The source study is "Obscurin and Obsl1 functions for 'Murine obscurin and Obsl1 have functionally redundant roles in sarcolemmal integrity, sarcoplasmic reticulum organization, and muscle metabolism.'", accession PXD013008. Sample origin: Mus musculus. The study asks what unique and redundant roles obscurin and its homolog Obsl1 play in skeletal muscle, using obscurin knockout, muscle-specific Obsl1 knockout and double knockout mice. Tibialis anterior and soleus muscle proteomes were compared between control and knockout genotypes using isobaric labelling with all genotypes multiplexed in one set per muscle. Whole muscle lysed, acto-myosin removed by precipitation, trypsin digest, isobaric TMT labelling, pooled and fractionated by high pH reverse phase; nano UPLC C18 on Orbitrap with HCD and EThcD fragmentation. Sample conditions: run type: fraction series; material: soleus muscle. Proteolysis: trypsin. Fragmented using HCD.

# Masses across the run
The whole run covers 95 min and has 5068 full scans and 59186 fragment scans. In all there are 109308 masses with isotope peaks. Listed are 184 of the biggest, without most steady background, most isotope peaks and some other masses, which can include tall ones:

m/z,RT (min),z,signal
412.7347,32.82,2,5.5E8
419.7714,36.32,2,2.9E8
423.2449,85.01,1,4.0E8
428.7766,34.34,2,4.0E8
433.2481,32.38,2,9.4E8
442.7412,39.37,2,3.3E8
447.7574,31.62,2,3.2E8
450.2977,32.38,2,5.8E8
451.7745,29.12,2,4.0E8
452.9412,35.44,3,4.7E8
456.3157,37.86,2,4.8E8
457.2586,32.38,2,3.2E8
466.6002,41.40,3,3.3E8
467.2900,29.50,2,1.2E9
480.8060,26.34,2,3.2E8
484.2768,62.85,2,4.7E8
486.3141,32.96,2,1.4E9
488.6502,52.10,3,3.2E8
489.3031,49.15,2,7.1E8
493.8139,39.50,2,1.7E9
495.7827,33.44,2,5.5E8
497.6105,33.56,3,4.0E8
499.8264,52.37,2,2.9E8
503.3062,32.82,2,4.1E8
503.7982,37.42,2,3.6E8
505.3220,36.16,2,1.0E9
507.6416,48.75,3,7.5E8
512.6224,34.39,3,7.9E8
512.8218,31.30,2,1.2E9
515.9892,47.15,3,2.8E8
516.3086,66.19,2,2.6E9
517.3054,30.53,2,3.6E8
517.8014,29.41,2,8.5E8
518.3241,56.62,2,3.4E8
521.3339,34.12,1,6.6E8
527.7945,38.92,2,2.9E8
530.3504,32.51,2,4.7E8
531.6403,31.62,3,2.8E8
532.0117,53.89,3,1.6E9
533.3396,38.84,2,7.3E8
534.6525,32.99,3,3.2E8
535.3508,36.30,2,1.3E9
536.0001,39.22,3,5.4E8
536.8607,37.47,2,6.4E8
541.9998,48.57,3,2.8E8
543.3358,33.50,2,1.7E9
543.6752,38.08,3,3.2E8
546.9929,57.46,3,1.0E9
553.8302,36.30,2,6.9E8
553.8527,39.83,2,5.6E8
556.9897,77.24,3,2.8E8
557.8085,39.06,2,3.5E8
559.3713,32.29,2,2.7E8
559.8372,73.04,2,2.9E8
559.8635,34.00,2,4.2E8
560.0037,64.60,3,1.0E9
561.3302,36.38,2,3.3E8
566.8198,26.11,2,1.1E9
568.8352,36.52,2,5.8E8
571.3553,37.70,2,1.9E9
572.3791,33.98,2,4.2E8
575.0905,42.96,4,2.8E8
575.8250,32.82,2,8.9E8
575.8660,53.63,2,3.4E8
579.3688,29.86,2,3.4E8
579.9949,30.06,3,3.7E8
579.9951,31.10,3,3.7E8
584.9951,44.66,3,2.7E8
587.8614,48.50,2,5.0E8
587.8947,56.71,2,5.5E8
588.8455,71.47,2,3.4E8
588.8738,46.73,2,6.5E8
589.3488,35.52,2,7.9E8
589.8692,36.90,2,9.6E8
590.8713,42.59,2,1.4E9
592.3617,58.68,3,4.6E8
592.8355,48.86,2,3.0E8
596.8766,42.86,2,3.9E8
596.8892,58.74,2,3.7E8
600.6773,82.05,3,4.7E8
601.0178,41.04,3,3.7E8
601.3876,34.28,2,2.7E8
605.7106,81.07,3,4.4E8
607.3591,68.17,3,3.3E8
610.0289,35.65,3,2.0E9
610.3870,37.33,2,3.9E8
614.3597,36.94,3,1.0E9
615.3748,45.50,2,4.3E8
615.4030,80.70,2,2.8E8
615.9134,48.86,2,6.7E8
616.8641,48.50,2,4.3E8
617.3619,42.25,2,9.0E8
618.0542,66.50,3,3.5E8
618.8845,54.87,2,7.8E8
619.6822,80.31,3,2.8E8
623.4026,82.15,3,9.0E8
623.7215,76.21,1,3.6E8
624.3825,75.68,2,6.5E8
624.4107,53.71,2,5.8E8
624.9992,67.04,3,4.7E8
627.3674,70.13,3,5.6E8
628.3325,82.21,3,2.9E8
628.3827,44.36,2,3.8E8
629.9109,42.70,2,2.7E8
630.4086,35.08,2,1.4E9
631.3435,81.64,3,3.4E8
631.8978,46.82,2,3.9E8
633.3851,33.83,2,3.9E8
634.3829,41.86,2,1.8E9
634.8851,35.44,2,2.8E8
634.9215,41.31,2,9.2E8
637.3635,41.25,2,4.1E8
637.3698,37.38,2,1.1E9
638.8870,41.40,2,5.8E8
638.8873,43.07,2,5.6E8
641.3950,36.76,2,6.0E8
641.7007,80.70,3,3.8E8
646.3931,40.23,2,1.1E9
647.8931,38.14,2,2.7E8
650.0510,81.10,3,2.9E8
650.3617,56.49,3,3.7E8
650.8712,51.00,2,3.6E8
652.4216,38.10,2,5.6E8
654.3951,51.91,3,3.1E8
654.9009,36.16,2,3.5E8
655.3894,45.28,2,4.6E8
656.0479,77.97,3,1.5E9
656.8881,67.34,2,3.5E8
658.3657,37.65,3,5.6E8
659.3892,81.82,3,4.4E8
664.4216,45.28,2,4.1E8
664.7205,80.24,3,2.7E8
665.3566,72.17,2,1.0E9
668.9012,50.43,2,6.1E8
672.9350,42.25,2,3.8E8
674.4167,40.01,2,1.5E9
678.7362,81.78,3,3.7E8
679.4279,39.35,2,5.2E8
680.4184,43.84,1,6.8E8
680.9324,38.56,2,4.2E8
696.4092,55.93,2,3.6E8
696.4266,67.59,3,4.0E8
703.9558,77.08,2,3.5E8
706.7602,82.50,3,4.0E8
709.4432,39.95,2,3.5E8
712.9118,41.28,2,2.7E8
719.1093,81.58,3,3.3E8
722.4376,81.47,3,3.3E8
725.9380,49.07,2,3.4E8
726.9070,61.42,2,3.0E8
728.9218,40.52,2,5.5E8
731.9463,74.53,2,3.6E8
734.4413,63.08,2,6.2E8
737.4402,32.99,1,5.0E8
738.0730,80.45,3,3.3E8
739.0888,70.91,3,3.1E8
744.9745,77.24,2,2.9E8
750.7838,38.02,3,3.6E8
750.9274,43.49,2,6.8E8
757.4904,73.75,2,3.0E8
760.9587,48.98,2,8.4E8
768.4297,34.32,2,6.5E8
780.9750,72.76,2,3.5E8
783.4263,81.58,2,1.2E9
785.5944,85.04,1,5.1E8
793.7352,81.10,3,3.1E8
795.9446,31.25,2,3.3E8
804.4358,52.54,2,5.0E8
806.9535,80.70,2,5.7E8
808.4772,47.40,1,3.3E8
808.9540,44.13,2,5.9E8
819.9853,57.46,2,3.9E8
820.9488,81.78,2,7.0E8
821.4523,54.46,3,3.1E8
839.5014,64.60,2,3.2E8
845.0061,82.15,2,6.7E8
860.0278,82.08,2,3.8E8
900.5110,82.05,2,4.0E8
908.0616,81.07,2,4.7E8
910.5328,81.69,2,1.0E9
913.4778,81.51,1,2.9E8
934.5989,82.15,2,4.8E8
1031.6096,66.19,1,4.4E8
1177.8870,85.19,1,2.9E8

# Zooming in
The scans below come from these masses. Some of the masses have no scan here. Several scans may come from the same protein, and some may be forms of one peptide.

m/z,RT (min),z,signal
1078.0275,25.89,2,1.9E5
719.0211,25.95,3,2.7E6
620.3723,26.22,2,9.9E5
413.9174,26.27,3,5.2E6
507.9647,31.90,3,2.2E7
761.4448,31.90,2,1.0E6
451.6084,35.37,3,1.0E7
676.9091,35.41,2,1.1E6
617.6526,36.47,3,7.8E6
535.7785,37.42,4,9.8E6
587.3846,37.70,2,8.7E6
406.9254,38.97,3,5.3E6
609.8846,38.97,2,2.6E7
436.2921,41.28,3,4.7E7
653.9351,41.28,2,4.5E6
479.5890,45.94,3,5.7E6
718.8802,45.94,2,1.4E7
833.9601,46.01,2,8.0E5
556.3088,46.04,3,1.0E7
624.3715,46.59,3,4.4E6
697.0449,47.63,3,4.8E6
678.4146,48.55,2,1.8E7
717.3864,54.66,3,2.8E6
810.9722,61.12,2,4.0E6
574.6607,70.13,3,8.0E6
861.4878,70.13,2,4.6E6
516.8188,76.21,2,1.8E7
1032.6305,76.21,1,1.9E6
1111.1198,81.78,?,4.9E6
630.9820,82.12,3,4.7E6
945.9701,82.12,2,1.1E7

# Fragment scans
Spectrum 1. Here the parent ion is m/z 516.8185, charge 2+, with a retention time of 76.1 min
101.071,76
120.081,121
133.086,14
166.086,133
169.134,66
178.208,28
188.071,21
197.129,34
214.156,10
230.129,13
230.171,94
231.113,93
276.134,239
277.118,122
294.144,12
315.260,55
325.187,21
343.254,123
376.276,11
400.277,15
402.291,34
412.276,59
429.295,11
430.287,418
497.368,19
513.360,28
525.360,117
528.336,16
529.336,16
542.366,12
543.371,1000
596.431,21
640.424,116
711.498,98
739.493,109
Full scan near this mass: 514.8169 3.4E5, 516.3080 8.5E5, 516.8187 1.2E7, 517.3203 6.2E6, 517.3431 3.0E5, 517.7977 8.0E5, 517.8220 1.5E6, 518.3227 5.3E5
What each peak is: {"y1": 166.086, "y2": 294.144, "b1": 343.254, "b2": 430.287, "b3": 543.371, "b4": 640.424, "b5": 739.493, "y2-H2O": 276.134, "y2-NH3": 277.118, "b2-H2O": 412.276, "b3-H2O": 525.360, "a1": 315.260, "a2": 402.291, "a5": 711.498, "internal-PV-CO": 169.134, "internal-PV": 197.129, "internal-PVQ": 325.187, "Q immonium": 101.071, "F immonium": 120.081, "tag ion": 230.171}
Peptide candidates:
1. [TMT6plex]-LSLPVQF (firm)

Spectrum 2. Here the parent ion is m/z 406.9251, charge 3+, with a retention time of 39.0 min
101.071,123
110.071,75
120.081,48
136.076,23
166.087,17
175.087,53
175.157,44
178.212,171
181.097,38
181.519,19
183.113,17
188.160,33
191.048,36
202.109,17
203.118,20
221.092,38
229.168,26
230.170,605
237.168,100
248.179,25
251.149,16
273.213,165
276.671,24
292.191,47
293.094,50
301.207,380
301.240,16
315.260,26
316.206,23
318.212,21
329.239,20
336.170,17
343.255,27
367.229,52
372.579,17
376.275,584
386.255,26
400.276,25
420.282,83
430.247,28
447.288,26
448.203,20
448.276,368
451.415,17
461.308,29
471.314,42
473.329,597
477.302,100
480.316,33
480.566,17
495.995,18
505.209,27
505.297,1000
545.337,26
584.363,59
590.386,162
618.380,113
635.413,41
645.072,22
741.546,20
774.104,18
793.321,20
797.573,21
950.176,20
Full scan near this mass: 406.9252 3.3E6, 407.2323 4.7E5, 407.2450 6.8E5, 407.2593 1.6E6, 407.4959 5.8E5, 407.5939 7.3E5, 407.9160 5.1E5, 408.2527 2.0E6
What each peak is: {"y1": 376.275, "y2": 473.329, "y2 2+": 237.168, "b1": 301.207, "b2": 448.276, "b3": 505.297, "b4": 618.380, "y3-NH3": 584.363, "a1": 273.213, "a2": 420.282, "a3": 477.302, "a4": 590.386, "Q immonium": 101.071, "F immonium": 120.081, "tag ion": 230.170}
Peptide candidates:
1. [TMT6plex]-AFGLQPK[TMT6plex] (firm)

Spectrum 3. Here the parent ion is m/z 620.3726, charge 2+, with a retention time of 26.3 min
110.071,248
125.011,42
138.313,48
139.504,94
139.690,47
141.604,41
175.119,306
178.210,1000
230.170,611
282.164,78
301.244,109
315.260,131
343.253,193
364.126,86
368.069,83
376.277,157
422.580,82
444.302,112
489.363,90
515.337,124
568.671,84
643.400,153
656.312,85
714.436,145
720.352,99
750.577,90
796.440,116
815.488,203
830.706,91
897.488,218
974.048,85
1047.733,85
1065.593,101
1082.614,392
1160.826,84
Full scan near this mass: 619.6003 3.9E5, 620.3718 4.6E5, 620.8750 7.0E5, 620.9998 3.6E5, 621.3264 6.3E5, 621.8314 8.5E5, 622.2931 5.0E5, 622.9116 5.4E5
What each peak is: {"y1": 175.119, "y7": 796.440, "y8": 897.488, "b1": 343.253, "b2": 444.302, "b3": 515.337, "b4": 643.400, "b5": 714.436, "b6": 815.488, "a1": 315.260, "H immonium": 110.071, "tag ion": 230.170}
Peptide candidates:
1. [TMT6plex]-LTAQATHLR (firm)

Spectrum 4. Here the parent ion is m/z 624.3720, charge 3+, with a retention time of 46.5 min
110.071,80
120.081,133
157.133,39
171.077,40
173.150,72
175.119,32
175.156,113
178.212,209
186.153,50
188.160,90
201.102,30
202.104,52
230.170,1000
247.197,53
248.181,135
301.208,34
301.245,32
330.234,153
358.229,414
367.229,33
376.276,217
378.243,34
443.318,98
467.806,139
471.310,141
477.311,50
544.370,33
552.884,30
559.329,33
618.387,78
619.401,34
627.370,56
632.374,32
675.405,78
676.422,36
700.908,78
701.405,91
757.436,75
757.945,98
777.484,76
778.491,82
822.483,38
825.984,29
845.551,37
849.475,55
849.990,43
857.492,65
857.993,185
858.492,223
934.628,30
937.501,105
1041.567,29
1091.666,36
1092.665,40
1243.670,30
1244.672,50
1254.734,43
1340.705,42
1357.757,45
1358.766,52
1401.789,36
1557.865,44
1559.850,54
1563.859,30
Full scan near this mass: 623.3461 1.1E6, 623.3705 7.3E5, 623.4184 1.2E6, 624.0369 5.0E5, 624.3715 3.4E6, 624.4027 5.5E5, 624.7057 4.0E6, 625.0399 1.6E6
What each peak is: {"y1": 376.276, "y4 2+": 467.806, "y7 2+": 627.370, "y8 2+": 700.908, "y9 2+": 757.436, "b1": 358.229, "b2": 471.310, "b3": 618.387, "b4": 675.405, "b5": 822.483, "b6": 937.501, "a1": 330.234, "a2": 443.318, "F immonium": 120.081, "tag ion": 230.170, "y8 2+ isotope": 701.405}
Peptide candidates:
1. [TMT6plex]-QIFGFDSNK[TMT6plex]K[TMT6plex] (firm)

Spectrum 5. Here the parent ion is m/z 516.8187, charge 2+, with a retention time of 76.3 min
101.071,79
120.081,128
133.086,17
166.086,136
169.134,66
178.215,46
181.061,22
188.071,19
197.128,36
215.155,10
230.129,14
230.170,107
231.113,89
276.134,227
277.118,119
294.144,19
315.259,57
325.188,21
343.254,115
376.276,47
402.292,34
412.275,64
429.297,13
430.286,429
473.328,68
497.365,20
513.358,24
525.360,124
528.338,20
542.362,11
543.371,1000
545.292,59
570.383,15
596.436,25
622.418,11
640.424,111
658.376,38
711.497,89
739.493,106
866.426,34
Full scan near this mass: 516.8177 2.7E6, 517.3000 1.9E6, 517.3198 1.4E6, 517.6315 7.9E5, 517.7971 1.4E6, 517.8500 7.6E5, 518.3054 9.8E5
The same precursor as scan 1 and at about the same time. Recurring here: scan 1's b1, b2, b3, b4, b5, y1 and y2.
What each peak is: {"y1": 166.086, "y2": 294.144, "b1": 343.254, "b2": 430.286, "b3": 543.371, "b4": 640.424, "b5": 739.493, "y2-H2O": 276.134, "y2-NH3": 277.118, "b2-H2O": 412.275, "b3-H2O": 525.360, "b4-H2O": 622.418, "a1": 315.259, "a2": 402.292, "a5": 711.497, "internal-PV-CO": 169.134, "internal-PV": 197.128, "internal-PVQ": 325.188, "Q immonium": 101.071, "F immonium": 120.081, "tag ion": 230.170}
Peptide candidates:
1. [TMT6plex]-LSLPVQF (firm)

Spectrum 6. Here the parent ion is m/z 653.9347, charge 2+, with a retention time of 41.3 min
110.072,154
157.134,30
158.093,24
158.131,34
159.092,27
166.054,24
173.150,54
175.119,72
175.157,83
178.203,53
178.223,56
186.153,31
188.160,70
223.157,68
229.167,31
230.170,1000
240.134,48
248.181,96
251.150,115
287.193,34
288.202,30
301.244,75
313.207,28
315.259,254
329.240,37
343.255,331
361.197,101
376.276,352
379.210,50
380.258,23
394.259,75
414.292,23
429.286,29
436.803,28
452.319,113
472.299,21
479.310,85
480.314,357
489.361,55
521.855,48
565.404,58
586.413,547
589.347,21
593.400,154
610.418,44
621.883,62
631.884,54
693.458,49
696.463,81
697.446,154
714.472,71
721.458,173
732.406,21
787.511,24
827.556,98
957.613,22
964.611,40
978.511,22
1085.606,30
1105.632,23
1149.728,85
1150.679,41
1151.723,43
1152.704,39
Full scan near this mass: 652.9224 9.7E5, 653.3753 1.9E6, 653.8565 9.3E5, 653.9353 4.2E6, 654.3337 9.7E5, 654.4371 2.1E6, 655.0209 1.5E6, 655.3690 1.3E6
What each peak is: {"y1": 376.276, "y2": 489.361, "y3": 586.413, "y4": 714.472, "y5": 827.556, "y6": 964.611, "b1": 343.255, "b2": 480.314, "b3": 593.400, "b4": 721.458, "y4-H2O": 696.463, "y4-NH3": 697.446, "a1": 315.259, "a2": 452.319, "a3": 565.404, "a4": 693.458, "internal-HL-CO": 223.157, "internal-HL": 251.150, "internal-HLQ": 379.210, "H immonium": 110.072, "tag ion": 230.170}
Peptide candidates:
1. [TMT6plex]-LHLQPIK[TMT6plex] (firm)

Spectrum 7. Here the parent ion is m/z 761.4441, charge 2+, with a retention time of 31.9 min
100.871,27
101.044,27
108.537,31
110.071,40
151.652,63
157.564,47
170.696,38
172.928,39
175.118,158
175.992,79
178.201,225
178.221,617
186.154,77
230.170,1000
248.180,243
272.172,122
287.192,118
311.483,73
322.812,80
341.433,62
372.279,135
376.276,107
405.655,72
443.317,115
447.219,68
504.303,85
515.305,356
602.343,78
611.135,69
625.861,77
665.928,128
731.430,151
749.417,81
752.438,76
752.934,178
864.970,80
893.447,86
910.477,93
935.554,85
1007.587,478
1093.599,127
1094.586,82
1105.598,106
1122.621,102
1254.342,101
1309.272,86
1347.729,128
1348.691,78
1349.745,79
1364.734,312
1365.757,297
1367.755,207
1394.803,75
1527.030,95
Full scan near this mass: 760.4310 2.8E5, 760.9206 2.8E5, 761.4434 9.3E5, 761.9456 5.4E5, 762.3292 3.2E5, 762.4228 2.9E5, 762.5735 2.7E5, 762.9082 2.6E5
What each peak is: {"y1": 175.118, "y2": 272.172, "y7": 1007.587, "y7 2+": 504.303, "y8": 1122.621, "b1": 287.192, "b3": 515.305, "b4": 602.343, "b5": 749.417, "b7": 893.447, "b8 2+": 625.861, "y8-NH3": 1105.598, "a2": 372.279, "parent-H2O 2+": 752.438, "parent-NH3 2+": 752.934, "tag ion": 230.170}
Peptide candidates:
1. [TMT6plex]-GLDSFSGK[TMT6plex]PR (firm)

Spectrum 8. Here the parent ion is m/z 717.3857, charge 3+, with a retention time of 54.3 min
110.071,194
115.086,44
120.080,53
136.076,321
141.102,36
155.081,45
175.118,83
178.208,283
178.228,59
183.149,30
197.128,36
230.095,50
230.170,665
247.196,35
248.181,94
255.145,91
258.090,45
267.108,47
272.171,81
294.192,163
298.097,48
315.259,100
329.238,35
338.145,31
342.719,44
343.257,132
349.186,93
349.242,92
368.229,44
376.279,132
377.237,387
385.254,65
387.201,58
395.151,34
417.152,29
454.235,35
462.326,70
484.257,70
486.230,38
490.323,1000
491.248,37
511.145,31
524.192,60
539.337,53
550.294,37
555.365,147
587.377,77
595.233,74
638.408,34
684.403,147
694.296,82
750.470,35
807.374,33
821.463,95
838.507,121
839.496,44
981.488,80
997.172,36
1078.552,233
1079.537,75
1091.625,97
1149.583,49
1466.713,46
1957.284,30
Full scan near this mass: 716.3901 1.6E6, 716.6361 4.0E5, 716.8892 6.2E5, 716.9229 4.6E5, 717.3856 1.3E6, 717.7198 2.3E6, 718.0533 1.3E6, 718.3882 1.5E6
What each peak is: {"y1": 175.118, "y2": 272.171, "y3": 385.254, "y5": 555.365, "y6": 684.403, "y7": 821.463, "y8": 981.488, "y8 2+": 491.248, "y9": 1078.552, "y10": 1149.583, "y13": 1466.713, "b1": 377.237, "b2": 490.323, "b3": 587.377, "b6": 838.507, "y2-NH3": 255.145, "y3-NH3": 368.229, "a1": 349.242, "a2": 462.326, "internal-PG": 155.081, "internal-PC[Carbamidomethyl]-CO": 230.095, "internal-PC[Carbamidomethyl]": 258.090, "internal-HE": 267.108, "internal-C[Carbamidomethyl]H": 298.097, "internal-HEA": 338.145, "internal-PPPG": 349.186, "internal-PC[Carbamidomethyl]H": 395.151, "internal-PPGYA": 486.230, "internal-PC[Carbamidomethyl]HE": 524.192, "internal-PC[Carbamidomethyl]HEAV": 694.296, "H immonium": 110.071, "F immonium": 120.080, "Y immonium": 136.076, "tag ion": 230.170}
Peptide candidates:
1. [TMT6plex]-FLPPPGYAPC[Carbamidomethyl]HEAVLPR (firm)

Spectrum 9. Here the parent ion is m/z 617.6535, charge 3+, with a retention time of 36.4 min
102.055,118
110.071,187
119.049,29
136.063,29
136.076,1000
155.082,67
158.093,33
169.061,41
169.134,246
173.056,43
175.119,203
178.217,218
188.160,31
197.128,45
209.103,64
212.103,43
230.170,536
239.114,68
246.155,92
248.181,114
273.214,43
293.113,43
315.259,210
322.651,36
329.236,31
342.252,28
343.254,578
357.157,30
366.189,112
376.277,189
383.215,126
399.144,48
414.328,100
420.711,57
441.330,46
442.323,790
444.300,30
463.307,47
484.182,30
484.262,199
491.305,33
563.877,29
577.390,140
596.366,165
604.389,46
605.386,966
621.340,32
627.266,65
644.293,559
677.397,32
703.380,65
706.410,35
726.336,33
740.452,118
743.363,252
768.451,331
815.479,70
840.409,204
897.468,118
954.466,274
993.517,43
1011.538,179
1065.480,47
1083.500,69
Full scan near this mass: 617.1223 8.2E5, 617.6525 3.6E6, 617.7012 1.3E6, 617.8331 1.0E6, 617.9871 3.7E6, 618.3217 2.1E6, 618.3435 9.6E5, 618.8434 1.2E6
What each peak is: {"y1": 175.119, "y2": 246.155, "y3": 383.215, "y4": 484.262, "y5": 644.293, "y5 2+": 322.651, "y6": 743.363, "y7": 840.409, "y7 2+": 420.711, "y9": 954.466, "y10": 1083.500, "b1": 343.254, "b2": 442.323, "b3": 605.386, "b4": 768.451, "b7": 1011.538, "y1-NH3": 158.093, "y3-NH3": 366.189, "y5-NH3": 627.266, "y6-NH3": 726.336, "y10-H2O": 1065.480, "b7-H2O": 993.517, "a1": 315.259, "a2": 414.328, "a3": 577.390, "a4": 740.452, "internal-GP": 155.082, "internal-PV-CO": 169.134, "internal-PV": 197.128, "internal-HA": 209.103, "internal-GGP": 212.103, "internal-TH": 239.114, "internal-YE": 293.113, "internal-PVC[Carbamidomethyl]": 357.157, "internal-C[Carbamidomethyl]TH": 399.144, "E immonium": 102.055, "H immonium": 110.071, "Y immonium": 136.076, "tag ion": 230.170}
Peptide candidates:
1. [TMT6plex]-LVYYEGGPVC[Carbamidomethyl]THAR (firm)

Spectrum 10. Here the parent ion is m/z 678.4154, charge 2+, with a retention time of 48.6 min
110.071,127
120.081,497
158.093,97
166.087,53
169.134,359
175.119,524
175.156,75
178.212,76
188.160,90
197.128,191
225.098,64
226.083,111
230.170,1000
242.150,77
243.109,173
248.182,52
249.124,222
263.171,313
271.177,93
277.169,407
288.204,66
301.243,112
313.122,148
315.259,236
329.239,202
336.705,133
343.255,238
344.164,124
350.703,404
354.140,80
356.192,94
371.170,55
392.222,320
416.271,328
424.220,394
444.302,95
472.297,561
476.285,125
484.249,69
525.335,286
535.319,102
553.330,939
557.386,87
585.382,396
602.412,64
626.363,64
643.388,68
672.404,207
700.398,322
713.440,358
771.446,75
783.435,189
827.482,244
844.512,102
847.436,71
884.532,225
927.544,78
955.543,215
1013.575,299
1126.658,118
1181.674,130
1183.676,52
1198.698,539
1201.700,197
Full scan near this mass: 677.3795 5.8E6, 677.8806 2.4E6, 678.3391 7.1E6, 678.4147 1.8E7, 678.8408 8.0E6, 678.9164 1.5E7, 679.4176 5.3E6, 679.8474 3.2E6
What each peak is: {"y1": 175.119, "y2": 288.204, "y5": 643.388, "y6": 771.446, "y7": 884.532, "y8": 1013.575, "b1": 343.255, "b2": 472.297, "b3": 585.382, "b4": 713.440, "b5": 827.482, "b6": 955.543, "y1-NH3": 158.093, "y2-NH3": 271.177, "y5-NH3": 626.363, "a1": 315.259, "a2": 444.302, "a3": 557.386, "a6": 927.544, "internal-IQN": 356.192, "internal-QNQ": 371.170, "internal-IQNQ": 484.249, "tag ion": 230.170}
Peptide candidates:
1. [TMT6plex]-IEIQNQLLR (firm)

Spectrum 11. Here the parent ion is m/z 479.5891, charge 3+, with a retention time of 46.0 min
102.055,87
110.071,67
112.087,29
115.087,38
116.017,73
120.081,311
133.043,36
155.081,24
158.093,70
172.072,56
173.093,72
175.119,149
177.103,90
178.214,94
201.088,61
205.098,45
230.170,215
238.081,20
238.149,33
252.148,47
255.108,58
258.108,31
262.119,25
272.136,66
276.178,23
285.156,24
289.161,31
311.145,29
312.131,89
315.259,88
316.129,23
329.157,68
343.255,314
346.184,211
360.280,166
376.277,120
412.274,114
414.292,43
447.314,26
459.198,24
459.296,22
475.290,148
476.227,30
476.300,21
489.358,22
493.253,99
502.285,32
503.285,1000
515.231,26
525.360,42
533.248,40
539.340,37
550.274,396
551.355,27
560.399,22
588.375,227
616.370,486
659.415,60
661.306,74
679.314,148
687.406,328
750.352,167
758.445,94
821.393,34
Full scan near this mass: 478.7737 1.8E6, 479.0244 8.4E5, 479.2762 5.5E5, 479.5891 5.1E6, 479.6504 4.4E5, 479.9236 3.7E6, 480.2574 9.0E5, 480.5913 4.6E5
What each peak is: {"y1": 175.119, "y2": 289.161, "y3": 346.184, "y4": 493.253, "y5": 550.274, "y6": 679.314, "y7": 750.352, "y8": 821.393, "b1": 343.255, "b2": 503.285, "b3": 616.370, "b4": 687.406, "b5": 758.445, "y1-NH3": 158.093, "y2-NH3": 272.136, "y3-NH3": 329.157, "y4-NH3": 476.227, "y5-NH3": 533.248, "y6-H2O": 661.306, "a1": 315.259, "a2": 475.290, "a3": 588.375, "a4": 659.415, "internal-GN": 172.072, "internal-AE-CO": 173.093, "internal-GF-CO": 177.103, "internal-AE": 201.088, "internal-GF": 205.098, "internal-AEG": 258.108, "internal-GFG": 262.119, "E immonium": 102.055, "R-NH3 immonium": 112.087, "F immonium": 120.081, "C(cam) immonium": 133.043, "tag ion": 230.170}
Peptide candidates:
1. [TMT6plex]-LC[Carbamidomethyl]LAAEGFGNR (firm)

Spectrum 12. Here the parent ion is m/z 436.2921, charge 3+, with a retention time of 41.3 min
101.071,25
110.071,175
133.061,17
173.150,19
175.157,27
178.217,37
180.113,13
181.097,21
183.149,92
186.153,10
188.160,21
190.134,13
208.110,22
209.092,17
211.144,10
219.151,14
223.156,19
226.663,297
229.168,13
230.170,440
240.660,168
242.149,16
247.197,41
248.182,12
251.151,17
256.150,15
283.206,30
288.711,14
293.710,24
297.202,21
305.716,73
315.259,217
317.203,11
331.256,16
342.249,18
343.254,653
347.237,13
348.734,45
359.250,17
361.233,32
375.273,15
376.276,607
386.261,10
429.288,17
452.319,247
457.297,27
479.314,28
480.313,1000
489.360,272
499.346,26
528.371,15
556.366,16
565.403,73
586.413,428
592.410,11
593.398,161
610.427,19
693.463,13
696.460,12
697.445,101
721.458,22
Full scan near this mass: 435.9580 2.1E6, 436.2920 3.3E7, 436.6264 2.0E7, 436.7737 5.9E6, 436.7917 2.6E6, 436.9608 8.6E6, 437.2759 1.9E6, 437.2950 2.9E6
The same neutral mass as scan 6, at another charge and at about the same time. Shared peaks include that scan's b1, b2, b3, b4, y1, y2 and y3.
What each peak is: {"y1": 376.276, "y2": 489.360, "y3": 586.413, "y3 2+": 293.710, "b1": 343.254, "b2": 480.313, "b2 2+": 240.660, "b3": 593.398, "b3 2+": 297.202, "b4": 721.458, "b4 2+": 361.233, "y1-NH3": 359.250, "y4-H2O": 696.460, "y4-NH3": 697.445, "b6-H2O 2+": 457.297, "a1": 315.259, "a2": 452.319, "a3": 565.403, "a4": 693.463, "internal-PI-CO": 183.149, "internal-PI": 211.144, "internal-HL-CO": 223.156, "internal-LQ": 242.149, "internal-HL": 251.151, "Q immonium": 101.071, "H immonium": 110.071, "tag ion": 230.170}
Peptide candidates:
1. [TMT6plex]-LHLQPIK[TMT6plex] (firm)

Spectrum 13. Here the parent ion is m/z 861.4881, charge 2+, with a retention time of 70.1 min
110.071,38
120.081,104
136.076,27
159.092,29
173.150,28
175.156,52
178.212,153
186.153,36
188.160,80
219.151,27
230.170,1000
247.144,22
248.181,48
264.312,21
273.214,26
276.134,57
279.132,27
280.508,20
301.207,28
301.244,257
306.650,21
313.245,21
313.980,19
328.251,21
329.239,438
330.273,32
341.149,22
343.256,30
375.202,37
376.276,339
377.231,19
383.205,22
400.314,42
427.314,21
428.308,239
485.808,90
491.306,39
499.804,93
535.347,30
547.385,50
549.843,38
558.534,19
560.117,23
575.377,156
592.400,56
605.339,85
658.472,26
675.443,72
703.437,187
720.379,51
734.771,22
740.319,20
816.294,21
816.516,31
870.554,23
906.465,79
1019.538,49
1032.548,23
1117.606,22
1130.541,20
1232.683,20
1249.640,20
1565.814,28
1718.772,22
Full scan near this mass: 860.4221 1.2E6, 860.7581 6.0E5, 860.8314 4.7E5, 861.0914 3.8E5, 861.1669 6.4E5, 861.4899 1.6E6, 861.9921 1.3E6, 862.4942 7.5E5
What each peak is: {"y1": 376.276, "y2": 491.306, "y3": 605.339, "y4": 720.379, "y5": 906.465, "y6": 1019.538, "b1": 329.239, "b2": 428.308, "b3": 575.377, "b4": 703.437, "b5": 816.516, "b7": 1117.606, "a1": 301.244, "a2": 400.314, "a3": 547.385, "a4": 675.443, "internal-VF-CO": 219.151, "internal-VF": 247.144, "internal-FQ": 276.134, "internal-VFQ": 375.202, "F immonium": 120.081, "W immonium": 159.092, "tag ion": 230.170}
Peptide candidates:
1. [TMT6plex]-VVFQIWDNDK[TMT6plex] (firm)

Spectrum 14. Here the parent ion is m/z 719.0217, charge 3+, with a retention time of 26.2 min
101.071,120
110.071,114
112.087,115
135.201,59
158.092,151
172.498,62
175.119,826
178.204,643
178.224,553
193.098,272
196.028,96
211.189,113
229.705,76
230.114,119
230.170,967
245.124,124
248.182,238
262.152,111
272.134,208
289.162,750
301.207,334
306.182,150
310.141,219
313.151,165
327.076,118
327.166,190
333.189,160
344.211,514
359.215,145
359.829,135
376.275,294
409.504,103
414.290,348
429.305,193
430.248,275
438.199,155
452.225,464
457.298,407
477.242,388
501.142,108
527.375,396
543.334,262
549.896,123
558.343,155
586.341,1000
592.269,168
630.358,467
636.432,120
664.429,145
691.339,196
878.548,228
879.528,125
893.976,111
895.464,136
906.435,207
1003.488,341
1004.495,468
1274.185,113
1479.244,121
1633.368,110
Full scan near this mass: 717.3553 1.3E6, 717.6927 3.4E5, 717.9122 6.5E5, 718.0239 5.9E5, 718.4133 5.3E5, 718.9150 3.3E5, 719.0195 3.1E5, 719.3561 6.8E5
What each peak is: {"y1": 175.119, "y2": 262.152, "y4": 477.242, "y5": 592.269, "y6": 691.339, "y8": 906.435, "y9": 1003.488, "b1": 344.211, "b2": 457.298, "b3": 586.341, "y1-NH3": 158.092, "y2-NH3": 245.124, "a2": 429.305, "a3": 558.343, "internal-PPD": 310.141, "internal-PSQ": 313.151, "internal-PPDQ": 438.199, "Q immonium": 101.071, "R-NH3 immonium": 112.087, "tag ion": 230.170}
Peptide candidates:
1. [TMT6plex]-NIEPPDQEPSQVDSQSR (firm)

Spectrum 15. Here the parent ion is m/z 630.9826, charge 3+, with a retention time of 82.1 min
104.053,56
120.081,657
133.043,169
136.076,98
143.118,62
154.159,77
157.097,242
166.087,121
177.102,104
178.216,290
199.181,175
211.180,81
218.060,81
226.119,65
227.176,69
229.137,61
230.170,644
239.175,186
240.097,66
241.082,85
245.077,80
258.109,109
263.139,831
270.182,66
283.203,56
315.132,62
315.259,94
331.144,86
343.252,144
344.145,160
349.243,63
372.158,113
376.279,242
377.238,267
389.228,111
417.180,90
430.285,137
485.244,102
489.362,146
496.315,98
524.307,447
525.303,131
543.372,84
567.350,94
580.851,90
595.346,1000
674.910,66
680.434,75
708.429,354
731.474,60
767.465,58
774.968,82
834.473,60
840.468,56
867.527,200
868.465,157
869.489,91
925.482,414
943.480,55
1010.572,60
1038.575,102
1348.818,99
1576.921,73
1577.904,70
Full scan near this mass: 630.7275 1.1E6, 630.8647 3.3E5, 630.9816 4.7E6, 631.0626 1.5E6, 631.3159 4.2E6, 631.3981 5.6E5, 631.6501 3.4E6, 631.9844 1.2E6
What each peak is: {"y1": 166.087, "y2": 263.139, "b1": 377.238, "b2": 524.307, "b3": 595.346, "b4": 708.429, "b5": 868.465, "b6": 925.482, "b7": 1038.575, "a1": 349.243, "a2": 496.315, "a3": 567.350, "a4": 680.434, "a5": 840.468, "a7": 1010.572, "internal-C[Carbamidomethyl]G": 218.060, "internal-QE-H2O": 240.097, "internal-QE": 258.109, "internal-QEG": 315.132, "internal-IC[Carbamidomethyl]G": 331.144, "F immonium": 120.081, "C(cam) immonium": 133.043, "tag ion": 230.170}
Peptide candidates:
1. [TMT6plex]-FFAIC[Carbamidomethyl]GLQEGFEPF (firm)

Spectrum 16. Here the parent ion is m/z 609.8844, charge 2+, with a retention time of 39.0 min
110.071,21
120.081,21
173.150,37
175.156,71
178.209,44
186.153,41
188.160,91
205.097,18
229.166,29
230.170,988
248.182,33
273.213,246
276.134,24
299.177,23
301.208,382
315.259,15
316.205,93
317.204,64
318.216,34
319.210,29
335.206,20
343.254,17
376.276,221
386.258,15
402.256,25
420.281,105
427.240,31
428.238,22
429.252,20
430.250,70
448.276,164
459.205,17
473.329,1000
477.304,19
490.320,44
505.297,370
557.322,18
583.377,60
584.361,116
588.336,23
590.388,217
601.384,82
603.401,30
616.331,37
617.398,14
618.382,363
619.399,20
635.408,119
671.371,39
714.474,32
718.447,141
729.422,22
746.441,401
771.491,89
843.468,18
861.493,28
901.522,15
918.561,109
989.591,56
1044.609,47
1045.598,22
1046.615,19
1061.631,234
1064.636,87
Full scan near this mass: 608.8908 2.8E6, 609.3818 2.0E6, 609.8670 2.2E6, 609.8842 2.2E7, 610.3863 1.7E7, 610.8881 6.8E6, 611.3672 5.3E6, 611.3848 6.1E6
Same neutral mass as scan 2, at another charge and at about the same time. Shared peaks include scan 2's b1, b2, b3, b4, y1 and y2.
What each peak is: {"y1": 376.276, "y2": 473.329, "y3": 601.384, "y4": 714.474, "y5": 771.491, "y6": 918.561, "b1": 301.208, "b2": 448.276, "b3": 505.297, "b4": 618.382, "b5": 746.441, "y3-H2O": 583.377, "y3-NH3": 584.361, "a1": 273.213, "a2": 420.281, "a3": 477.304, "a4": 590.388, "a5": 718.447, "internal-FG": 205.097, "F immonium": 120.081, "tag ion": 230.170}
Peptide candidates:
1. [TMT6plex]-AFGLQPK[TMT6plex] (firm)

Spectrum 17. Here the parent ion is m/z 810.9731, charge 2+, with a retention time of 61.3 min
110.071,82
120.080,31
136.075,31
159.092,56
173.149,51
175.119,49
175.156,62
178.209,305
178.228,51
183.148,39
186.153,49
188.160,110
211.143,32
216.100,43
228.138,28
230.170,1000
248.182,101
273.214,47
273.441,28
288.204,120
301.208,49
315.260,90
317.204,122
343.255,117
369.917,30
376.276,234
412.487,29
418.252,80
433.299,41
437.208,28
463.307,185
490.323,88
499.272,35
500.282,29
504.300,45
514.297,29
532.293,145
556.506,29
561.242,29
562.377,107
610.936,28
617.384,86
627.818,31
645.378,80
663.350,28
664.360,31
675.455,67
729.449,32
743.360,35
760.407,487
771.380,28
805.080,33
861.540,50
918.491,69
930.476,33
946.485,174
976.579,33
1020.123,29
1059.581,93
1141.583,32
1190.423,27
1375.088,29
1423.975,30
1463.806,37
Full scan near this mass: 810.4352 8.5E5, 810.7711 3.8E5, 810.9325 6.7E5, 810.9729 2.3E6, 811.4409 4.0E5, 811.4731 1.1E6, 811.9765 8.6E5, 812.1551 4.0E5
What each peak is: {"y1": 376.276, "y2": 463.307, "y3": 562.377, "y4": 675.455, "y5": 861.540, "y6": 976.579, "b1": 317.204, "b2": 418.252, "b3": 532.293, "b4": 645.378, "b5": 760.407, "b6": 946.485, "b7": 1059.581, "a3": 504.300, "a4": 617.384, "a6": 918.491, "W immonium": 159.092, "tag ion": 230.170}
Peptide candidates:
1. [TMT6plex]-STNLDWLVSK[TMT6plex] (firm)

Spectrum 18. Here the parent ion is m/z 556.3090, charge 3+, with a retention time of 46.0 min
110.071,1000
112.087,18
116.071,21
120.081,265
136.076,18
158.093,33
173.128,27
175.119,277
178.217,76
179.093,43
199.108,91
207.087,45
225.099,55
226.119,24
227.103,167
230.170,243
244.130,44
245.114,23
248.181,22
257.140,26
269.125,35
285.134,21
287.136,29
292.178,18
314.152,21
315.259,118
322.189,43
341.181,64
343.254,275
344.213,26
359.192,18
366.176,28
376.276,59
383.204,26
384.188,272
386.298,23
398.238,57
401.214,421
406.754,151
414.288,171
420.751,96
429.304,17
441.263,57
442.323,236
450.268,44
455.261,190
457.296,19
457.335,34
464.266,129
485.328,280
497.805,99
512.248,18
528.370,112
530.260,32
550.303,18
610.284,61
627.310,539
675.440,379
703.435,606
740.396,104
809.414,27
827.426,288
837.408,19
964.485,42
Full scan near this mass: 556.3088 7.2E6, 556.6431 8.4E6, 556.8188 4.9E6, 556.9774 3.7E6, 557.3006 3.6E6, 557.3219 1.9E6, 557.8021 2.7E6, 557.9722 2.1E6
What each peak is: {"y1": 175.119, "y3": 401.214, "y4": 530.260, "y5": 627.310, "y6": 740.396, "y7": 827.426, "y8": 964.485, "b1": 343.254, "b2": 442.323, "b4": 703.435, "b5 2+": 420.751, "b6 2+": 464.266, "y1-NH3": 158.093, "y2-NH3": 287.136, "y3-H2O": 383.204, "y3-NH3": 384.188, "y4-H2O": 512.248, "y5-NH3": 610.284, "y7-H2O": 809.414, "b6-H2O 2+": 455.261, "a1": 315.259, "a3": 528.370, "a4": 675.440, "parent-H2O 3+": 550.303, "internal-PE-CO": 199.108, "internal-HS-H2O": 207.087, "internal-HS": 225.099, "internal-PE": 227.103, "internal-FH-CO": 257.140, "internal-FH": 285.134, "H immonium": 110.071, "R-NH3 immonium": 112.087, "F immonium": 120.081, "tag ion": 230.170}
Peptide candidates:
1. [TMT6plex]-LVNFHSLPEPER (firm)

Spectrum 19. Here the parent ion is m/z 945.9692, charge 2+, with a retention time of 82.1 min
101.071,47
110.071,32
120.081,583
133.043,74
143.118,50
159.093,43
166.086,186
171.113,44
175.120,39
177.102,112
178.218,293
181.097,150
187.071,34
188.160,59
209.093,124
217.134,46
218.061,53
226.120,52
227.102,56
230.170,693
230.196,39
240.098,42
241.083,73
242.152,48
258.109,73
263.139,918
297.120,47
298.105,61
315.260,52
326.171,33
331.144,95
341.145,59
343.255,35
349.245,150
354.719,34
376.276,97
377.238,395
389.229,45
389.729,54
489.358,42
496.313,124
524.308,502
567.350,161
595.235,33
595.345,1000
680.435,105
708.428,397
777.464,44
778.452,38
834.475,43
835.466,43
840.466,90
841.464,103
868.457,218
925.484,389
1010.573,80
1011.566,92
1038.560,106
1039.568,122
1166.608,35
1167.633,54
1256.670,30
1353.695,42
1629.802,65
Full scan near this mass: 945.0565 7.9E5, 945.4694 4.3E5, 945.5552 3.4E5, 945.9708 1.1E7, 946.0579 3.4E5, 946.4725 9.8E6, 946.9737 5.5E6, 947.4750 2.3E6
The same neutral mass as scan 15, at another charge and at about the same time. The peaks in common include scan 15's b2, b3, b4, b5, b6, b7, y1 and y2.
What each peak is: {"y1": 166.086, "y2": 263.139, "b1": 377.238, "b2": 524.308, "b3": 595.345, "b4": 708.428, "b5": 868.457, "b6": 925.484, "b7": 1038.560, "a1": 349.245, "a2": 496.313, "a3": 567.350, "a4": 680.435, "a5": 840.466, "a7": 1010.573, "internal-GL-CO": 143.118, "internal-GL": 171.113, "internal-EG": 187.071, "internal-EP-H2O": 209.093, "internal-C[Carbamidomethyl]G": 218.061, "internal-EP": 227.102, "internal-QE-H2O": 240.098, "internal-LQ": 242.152, "internal-QE": 258.109, "internal-IC[Carbamidomethyl]G": 331.144, "Q immonium": 101.071, "F immonium": 120.081, "C(cam) immonium": 133.043, "tag ion": 230.170, "b7 isotope": 1039.568}
Peptide candidates:
1. [TMT6plex]-FFAIC[Carbamidomethyl]GLQEGFEPF (firm)

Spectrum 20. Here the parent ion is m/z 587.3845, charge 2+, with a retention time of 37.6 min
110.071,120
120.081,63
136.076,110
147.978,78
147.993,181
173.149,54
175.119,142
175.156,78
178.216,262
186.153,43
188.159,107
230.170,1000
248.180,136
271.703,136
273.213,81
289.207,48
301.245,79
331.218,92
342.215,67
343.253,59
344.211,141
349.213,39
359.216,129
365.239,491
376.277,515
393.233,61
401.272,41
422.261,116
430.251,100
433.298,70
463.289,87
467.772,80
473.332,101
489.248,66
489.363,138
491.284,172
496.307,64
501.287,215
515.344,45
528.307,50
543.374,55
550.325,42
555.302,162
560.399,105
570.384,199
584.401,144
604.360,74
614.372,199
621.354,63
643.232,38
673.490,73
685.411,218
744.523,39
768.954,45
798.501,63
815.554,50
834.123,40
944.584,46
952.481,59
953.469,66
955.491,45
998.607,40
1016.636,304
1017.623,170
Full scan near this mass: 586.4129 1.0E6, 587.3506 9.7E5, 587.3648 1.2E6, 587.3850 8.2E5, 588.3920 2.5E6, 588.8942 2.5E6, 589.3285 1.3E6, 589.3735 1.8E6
What each peak is: {"y1": 376.277, "y2": 489.363, "y3": 560.399, "y4": 673.490, "y5": 744.523, "y6": 815.554, "b1": 359.216, "b2": 430.251, "b3": 501.287, "b4": 614.372, "b5": 685.411, "b6": 798.501, "y3-NH3": 543.374, "a1": 331.218, "tag ion": 230.170}
Peptide candidates:
1. [TMT6plex]-EAALALK[TMT6plex] (firm)

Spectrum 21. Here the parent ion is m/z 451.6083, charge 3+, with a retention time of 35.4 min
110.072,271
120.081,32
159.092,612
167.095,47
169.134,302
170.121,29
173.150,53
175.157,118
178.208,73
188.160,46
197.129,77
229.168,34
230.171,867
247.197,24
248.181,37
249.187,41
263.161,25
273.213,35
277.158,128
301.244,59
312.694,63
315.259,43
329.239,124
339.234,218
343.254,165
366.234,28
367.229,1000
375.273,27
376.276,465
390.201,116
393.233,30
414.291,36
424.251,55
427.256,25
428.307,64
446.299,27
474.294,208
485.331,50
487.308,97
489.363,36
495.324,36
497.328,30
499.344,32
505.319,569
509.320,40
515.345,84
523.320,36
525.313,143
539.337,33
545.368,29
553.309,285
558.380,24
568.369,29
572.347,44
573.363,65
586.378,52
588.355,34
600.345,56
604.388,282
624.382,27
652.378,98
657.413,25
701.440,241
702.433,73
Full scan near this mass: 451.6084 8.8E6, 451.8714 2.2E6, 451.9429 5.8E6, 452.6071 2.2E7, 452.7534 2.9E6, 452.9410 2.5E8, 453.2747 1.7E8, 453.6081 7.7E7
What each peak is: {"y1": 376.276, "y2": 505.319, "y3": 604.388, "y4": 701.440, "b1": 367.229, "b2": 553.309, "b2 2+": 277.158, "b3": 652.378, "y2-H2O": 487.308, "y3-H2O": 586.378, "a1": 339.234, "a2": 525.313, "a3": 624.382, "internal-VP-CO": 169.134, "internal-VP": 197.129, "H immonium": 110.072, "W immonium": 159.092, "tag ion": 230.171}
Peptide candidates:
1. [TMT6plex]-HWVPVEK[TMT6plex] (firm)

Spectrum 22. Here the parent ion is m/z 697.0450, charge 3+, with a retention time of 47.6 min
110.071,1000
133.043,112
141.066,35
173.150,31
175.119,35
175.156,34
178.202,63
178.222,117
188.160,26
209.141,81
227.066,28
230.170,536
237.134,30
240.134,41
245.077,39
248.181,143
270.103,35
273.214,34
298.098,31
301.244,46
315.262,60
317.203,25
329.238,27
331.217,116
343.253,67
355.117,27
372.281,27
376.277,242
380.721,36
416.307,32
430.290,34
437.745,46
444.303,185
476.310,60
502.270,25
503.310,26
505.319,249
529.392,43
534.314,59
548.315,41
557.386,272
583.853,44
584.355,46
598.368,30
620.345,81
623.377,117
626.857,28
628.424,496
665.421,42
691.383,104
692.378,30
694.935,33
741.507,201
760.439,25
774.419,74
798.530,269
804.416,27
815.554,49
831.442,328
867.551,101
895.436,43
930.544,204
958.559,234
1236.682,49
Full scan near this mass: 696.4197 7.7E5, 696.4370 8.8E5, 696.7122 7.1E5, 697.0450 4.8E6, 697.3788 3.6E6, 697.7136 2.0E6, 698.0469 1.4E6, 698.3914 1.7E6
What each peak is: {"y1": 376.277, "y2": 505.319, "y3": 620.345, "y4": 691.383, "y6": 895.436, "b1": 331.217, "b2": 444.303, "b3": 557.386, "b4": 628.424, "b5": 741.507, "b6": 798.530, "b7": 958.559, "b8 2+": 548.315, "y5-CH4SO": 774.419, "y6-CH4SO": 831.442, "a2": 416.307, "a3": 529.392, "internal-HV-CO": 209.141, "internal-DE-H2O": 227.066, "internal-HV": 237.134, "internal-DE": 245.077, "internal-C[Carbamidomethyl]H-CO": 270.103, "internal-C[Carbamidomethyl]H": 298.098, "internal-GC[Carbamidomethyl]H": 355.117, "H immonium": 110.071, "C(cam) immonium": 133.043, "tag ion": 230.170}
Peptide candidates:
1. [TMT6plex]-TLLALGC[Carbamidomethyl]HVGM[Oxidation]ADEK[TMT6plex] (firm)

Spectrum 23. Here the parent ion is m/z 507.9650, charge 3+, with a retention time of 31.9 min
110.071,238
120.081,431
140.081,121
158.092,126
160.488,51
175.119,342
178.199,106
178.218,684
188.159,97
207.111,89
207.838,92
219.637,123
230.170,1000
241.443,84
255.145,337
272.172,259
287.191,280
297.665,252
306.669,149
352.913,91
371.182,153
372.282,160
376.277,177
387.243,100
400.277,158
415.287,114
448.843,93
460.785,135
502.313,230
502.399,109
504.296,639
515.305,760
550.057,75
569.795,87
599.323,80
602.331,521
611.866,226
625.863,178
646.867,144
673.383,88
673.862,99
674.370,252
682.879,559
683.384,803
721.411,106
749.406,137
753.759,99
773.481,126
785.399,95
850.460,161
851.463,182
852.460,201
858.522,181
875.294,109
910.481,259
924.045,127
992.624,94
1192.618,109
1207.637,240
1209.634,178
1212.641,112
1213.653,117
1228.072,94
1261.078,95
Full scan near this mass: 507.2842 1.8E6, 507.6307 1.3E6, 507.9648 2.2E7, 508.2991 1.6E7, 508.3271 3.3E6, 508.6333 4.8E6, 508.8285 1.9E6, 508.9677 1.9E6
The same neutral mass as scan 7, at another charge and at about the same time. The peaks in common include scan 7's b1, b3, b4, b5, b8 2+, y1, y2 and y7 2+.
What each peak is: {"y1": 175.119, "y2": 272.172, "y5": 773.481, "y5 2+": 387.243, "y6 2+": 460.785, "y7 2+": 504.296, "b1": 287.191, "b2": 400.277, "b3": 515.305, "b4": 602.331, "b5": 749.406, "b8 2+": 625.863, "y1-NH3": 158.092, "y2-NH3": 255.145, "a2": 372.282, "a5": 721.411, "F immonium": 120.081, "tag ion": 230.170}
Peptide candidates:
1. [TMT6plex]-GLDSFSGK[TMT6plex]PR (firm)

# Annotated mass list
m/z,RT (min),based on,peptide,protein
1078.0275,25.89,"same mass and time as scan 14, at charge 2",[TMT6plex]-NIEPPDQEPSQVDSQSR,Ryr1
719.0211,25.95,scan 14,[TMT6plex]-NIEPPDQEPSQVDSQSR,Ryr1
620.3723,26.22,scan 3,[TMT6plex]-LTAQATHLR,Ryr1
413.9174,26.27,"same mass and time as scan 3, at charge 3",[TMT6plex]-LTAQATHLR,Ryr1
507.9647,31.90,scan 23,[TMT6plex]-GLDSFSGK[TMT6plex]PR,Ryr1
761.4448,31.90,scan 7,[TMT6plex]-GLDSFSGK[TMT6plex]PR,Ryr1
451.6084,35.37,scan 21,[TMT6plex]-HWVPVEK[TMT6plex],Dysf
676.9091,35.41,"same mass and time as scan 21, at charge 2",[TMT6plex]-HWVPVEK[TMT6plex],Dysf
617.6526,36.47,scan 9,[TMT6plex]-LVYYEGGPVC[Carbamidomethyl]THAR,Ryr1
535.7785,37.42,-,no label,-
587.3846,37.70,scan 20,[TMT6plex]-EAALALK[TMT6plex],Dysf
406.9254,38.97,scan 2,[TMT6plex]-AFGLQPK[TMT6plex],Dysf
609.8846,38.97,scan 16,[TMT6plex]-AFGLQPK[TMT6plex],Dysf
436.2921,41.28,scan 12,[TMT6plex]-LHLQPIK[TMT6plex],Ryr1
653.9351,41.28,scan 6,[TMT6plex]-LHLQPIK[TMT6plex],Ryr1
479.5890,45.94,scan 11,[TMT6plex]-LC[Carbamidomethyl]LAAEGFGNR,Ryr1 (or a close relative)
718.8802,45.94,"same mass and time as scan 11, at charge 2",[TMT6plex]-LC[Carbamidomethyl]LAAEGFGNR,Ryr1 (or a close relative)
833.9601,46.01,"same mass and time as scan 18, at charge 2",[TMT6plex]-LVNFHSLPEPER,Ryr1
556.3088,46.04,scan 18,[TMT6plex]-LVNFHSLPEPER,Ryr1
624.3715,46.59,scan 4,[TMT6plex]-QIFGFDSNK[TMT6plex]K[TMT6plex],Dysf
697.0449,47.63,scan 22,[TMT6plex]-TLLALGC[Carbamidomethyl]HVGM[Oxidation]ADEK[TMT6plex],Ryr1
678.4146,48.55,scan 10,[TMT6plex]-IEIQNQLLR,Dysf
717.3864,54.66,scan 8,[TMT6plex]-FLPPPGYAPC[Carbamidomethyl]HEAVLPR,Ryr1
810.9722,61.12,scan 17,[TMT6plex]-STNLDWLVSK[TMT6plex],Ryr1
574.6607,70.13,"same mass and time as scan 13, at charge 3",[TMT6plex]-VVFQIWDNDK[TMT6plex],Dysf
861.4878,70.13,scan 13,[TMT6plex]-VVFQIWDNDK[TMT6plex],Dysf
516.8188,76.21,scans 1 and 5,[TMT6plex]-LSLPVQF,Ryr1
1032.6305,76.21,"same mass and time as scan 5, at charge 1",[TMT6plex]-LSLPVQF,Ryr1
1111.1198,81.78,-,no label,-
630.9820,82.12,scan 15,[TMT6plex]-FFAIC[Carbamidomethyl]GLQEGFEPF,Ryr1
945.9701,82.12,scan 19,[TMT6plex]-FFAIC[Carbamidomethyl]GLQEGFEPF,Ryr1

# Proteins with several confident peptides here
- Scans 1, 3, 5, 6, 7, 8, 9, 11, 12, 14, 15, 17, 18, 19, 22 and 23: 12 peptides of Ryanodine receptor 1 (Ryr1, E9PZQ0). These scans cover residues 36-46, 245-258, 418-427, 542-551, 676-684, 803-819, 822-828, 908-919, 932-946, 1053-1069, 1214-1227 and 1292-1298 of its 5035 residues. 1 of the peptides could also come from a close relative.
- Scans 2, 4, 10, 13, 16, 20 and 21: 6 peptides of Dysferlin (Dysf, Q9ESD7). These scans cover residues 406-415, 682-690, 763-769, 1036-1042, 1597-1603 and 1916-1925 of its 2090 residues.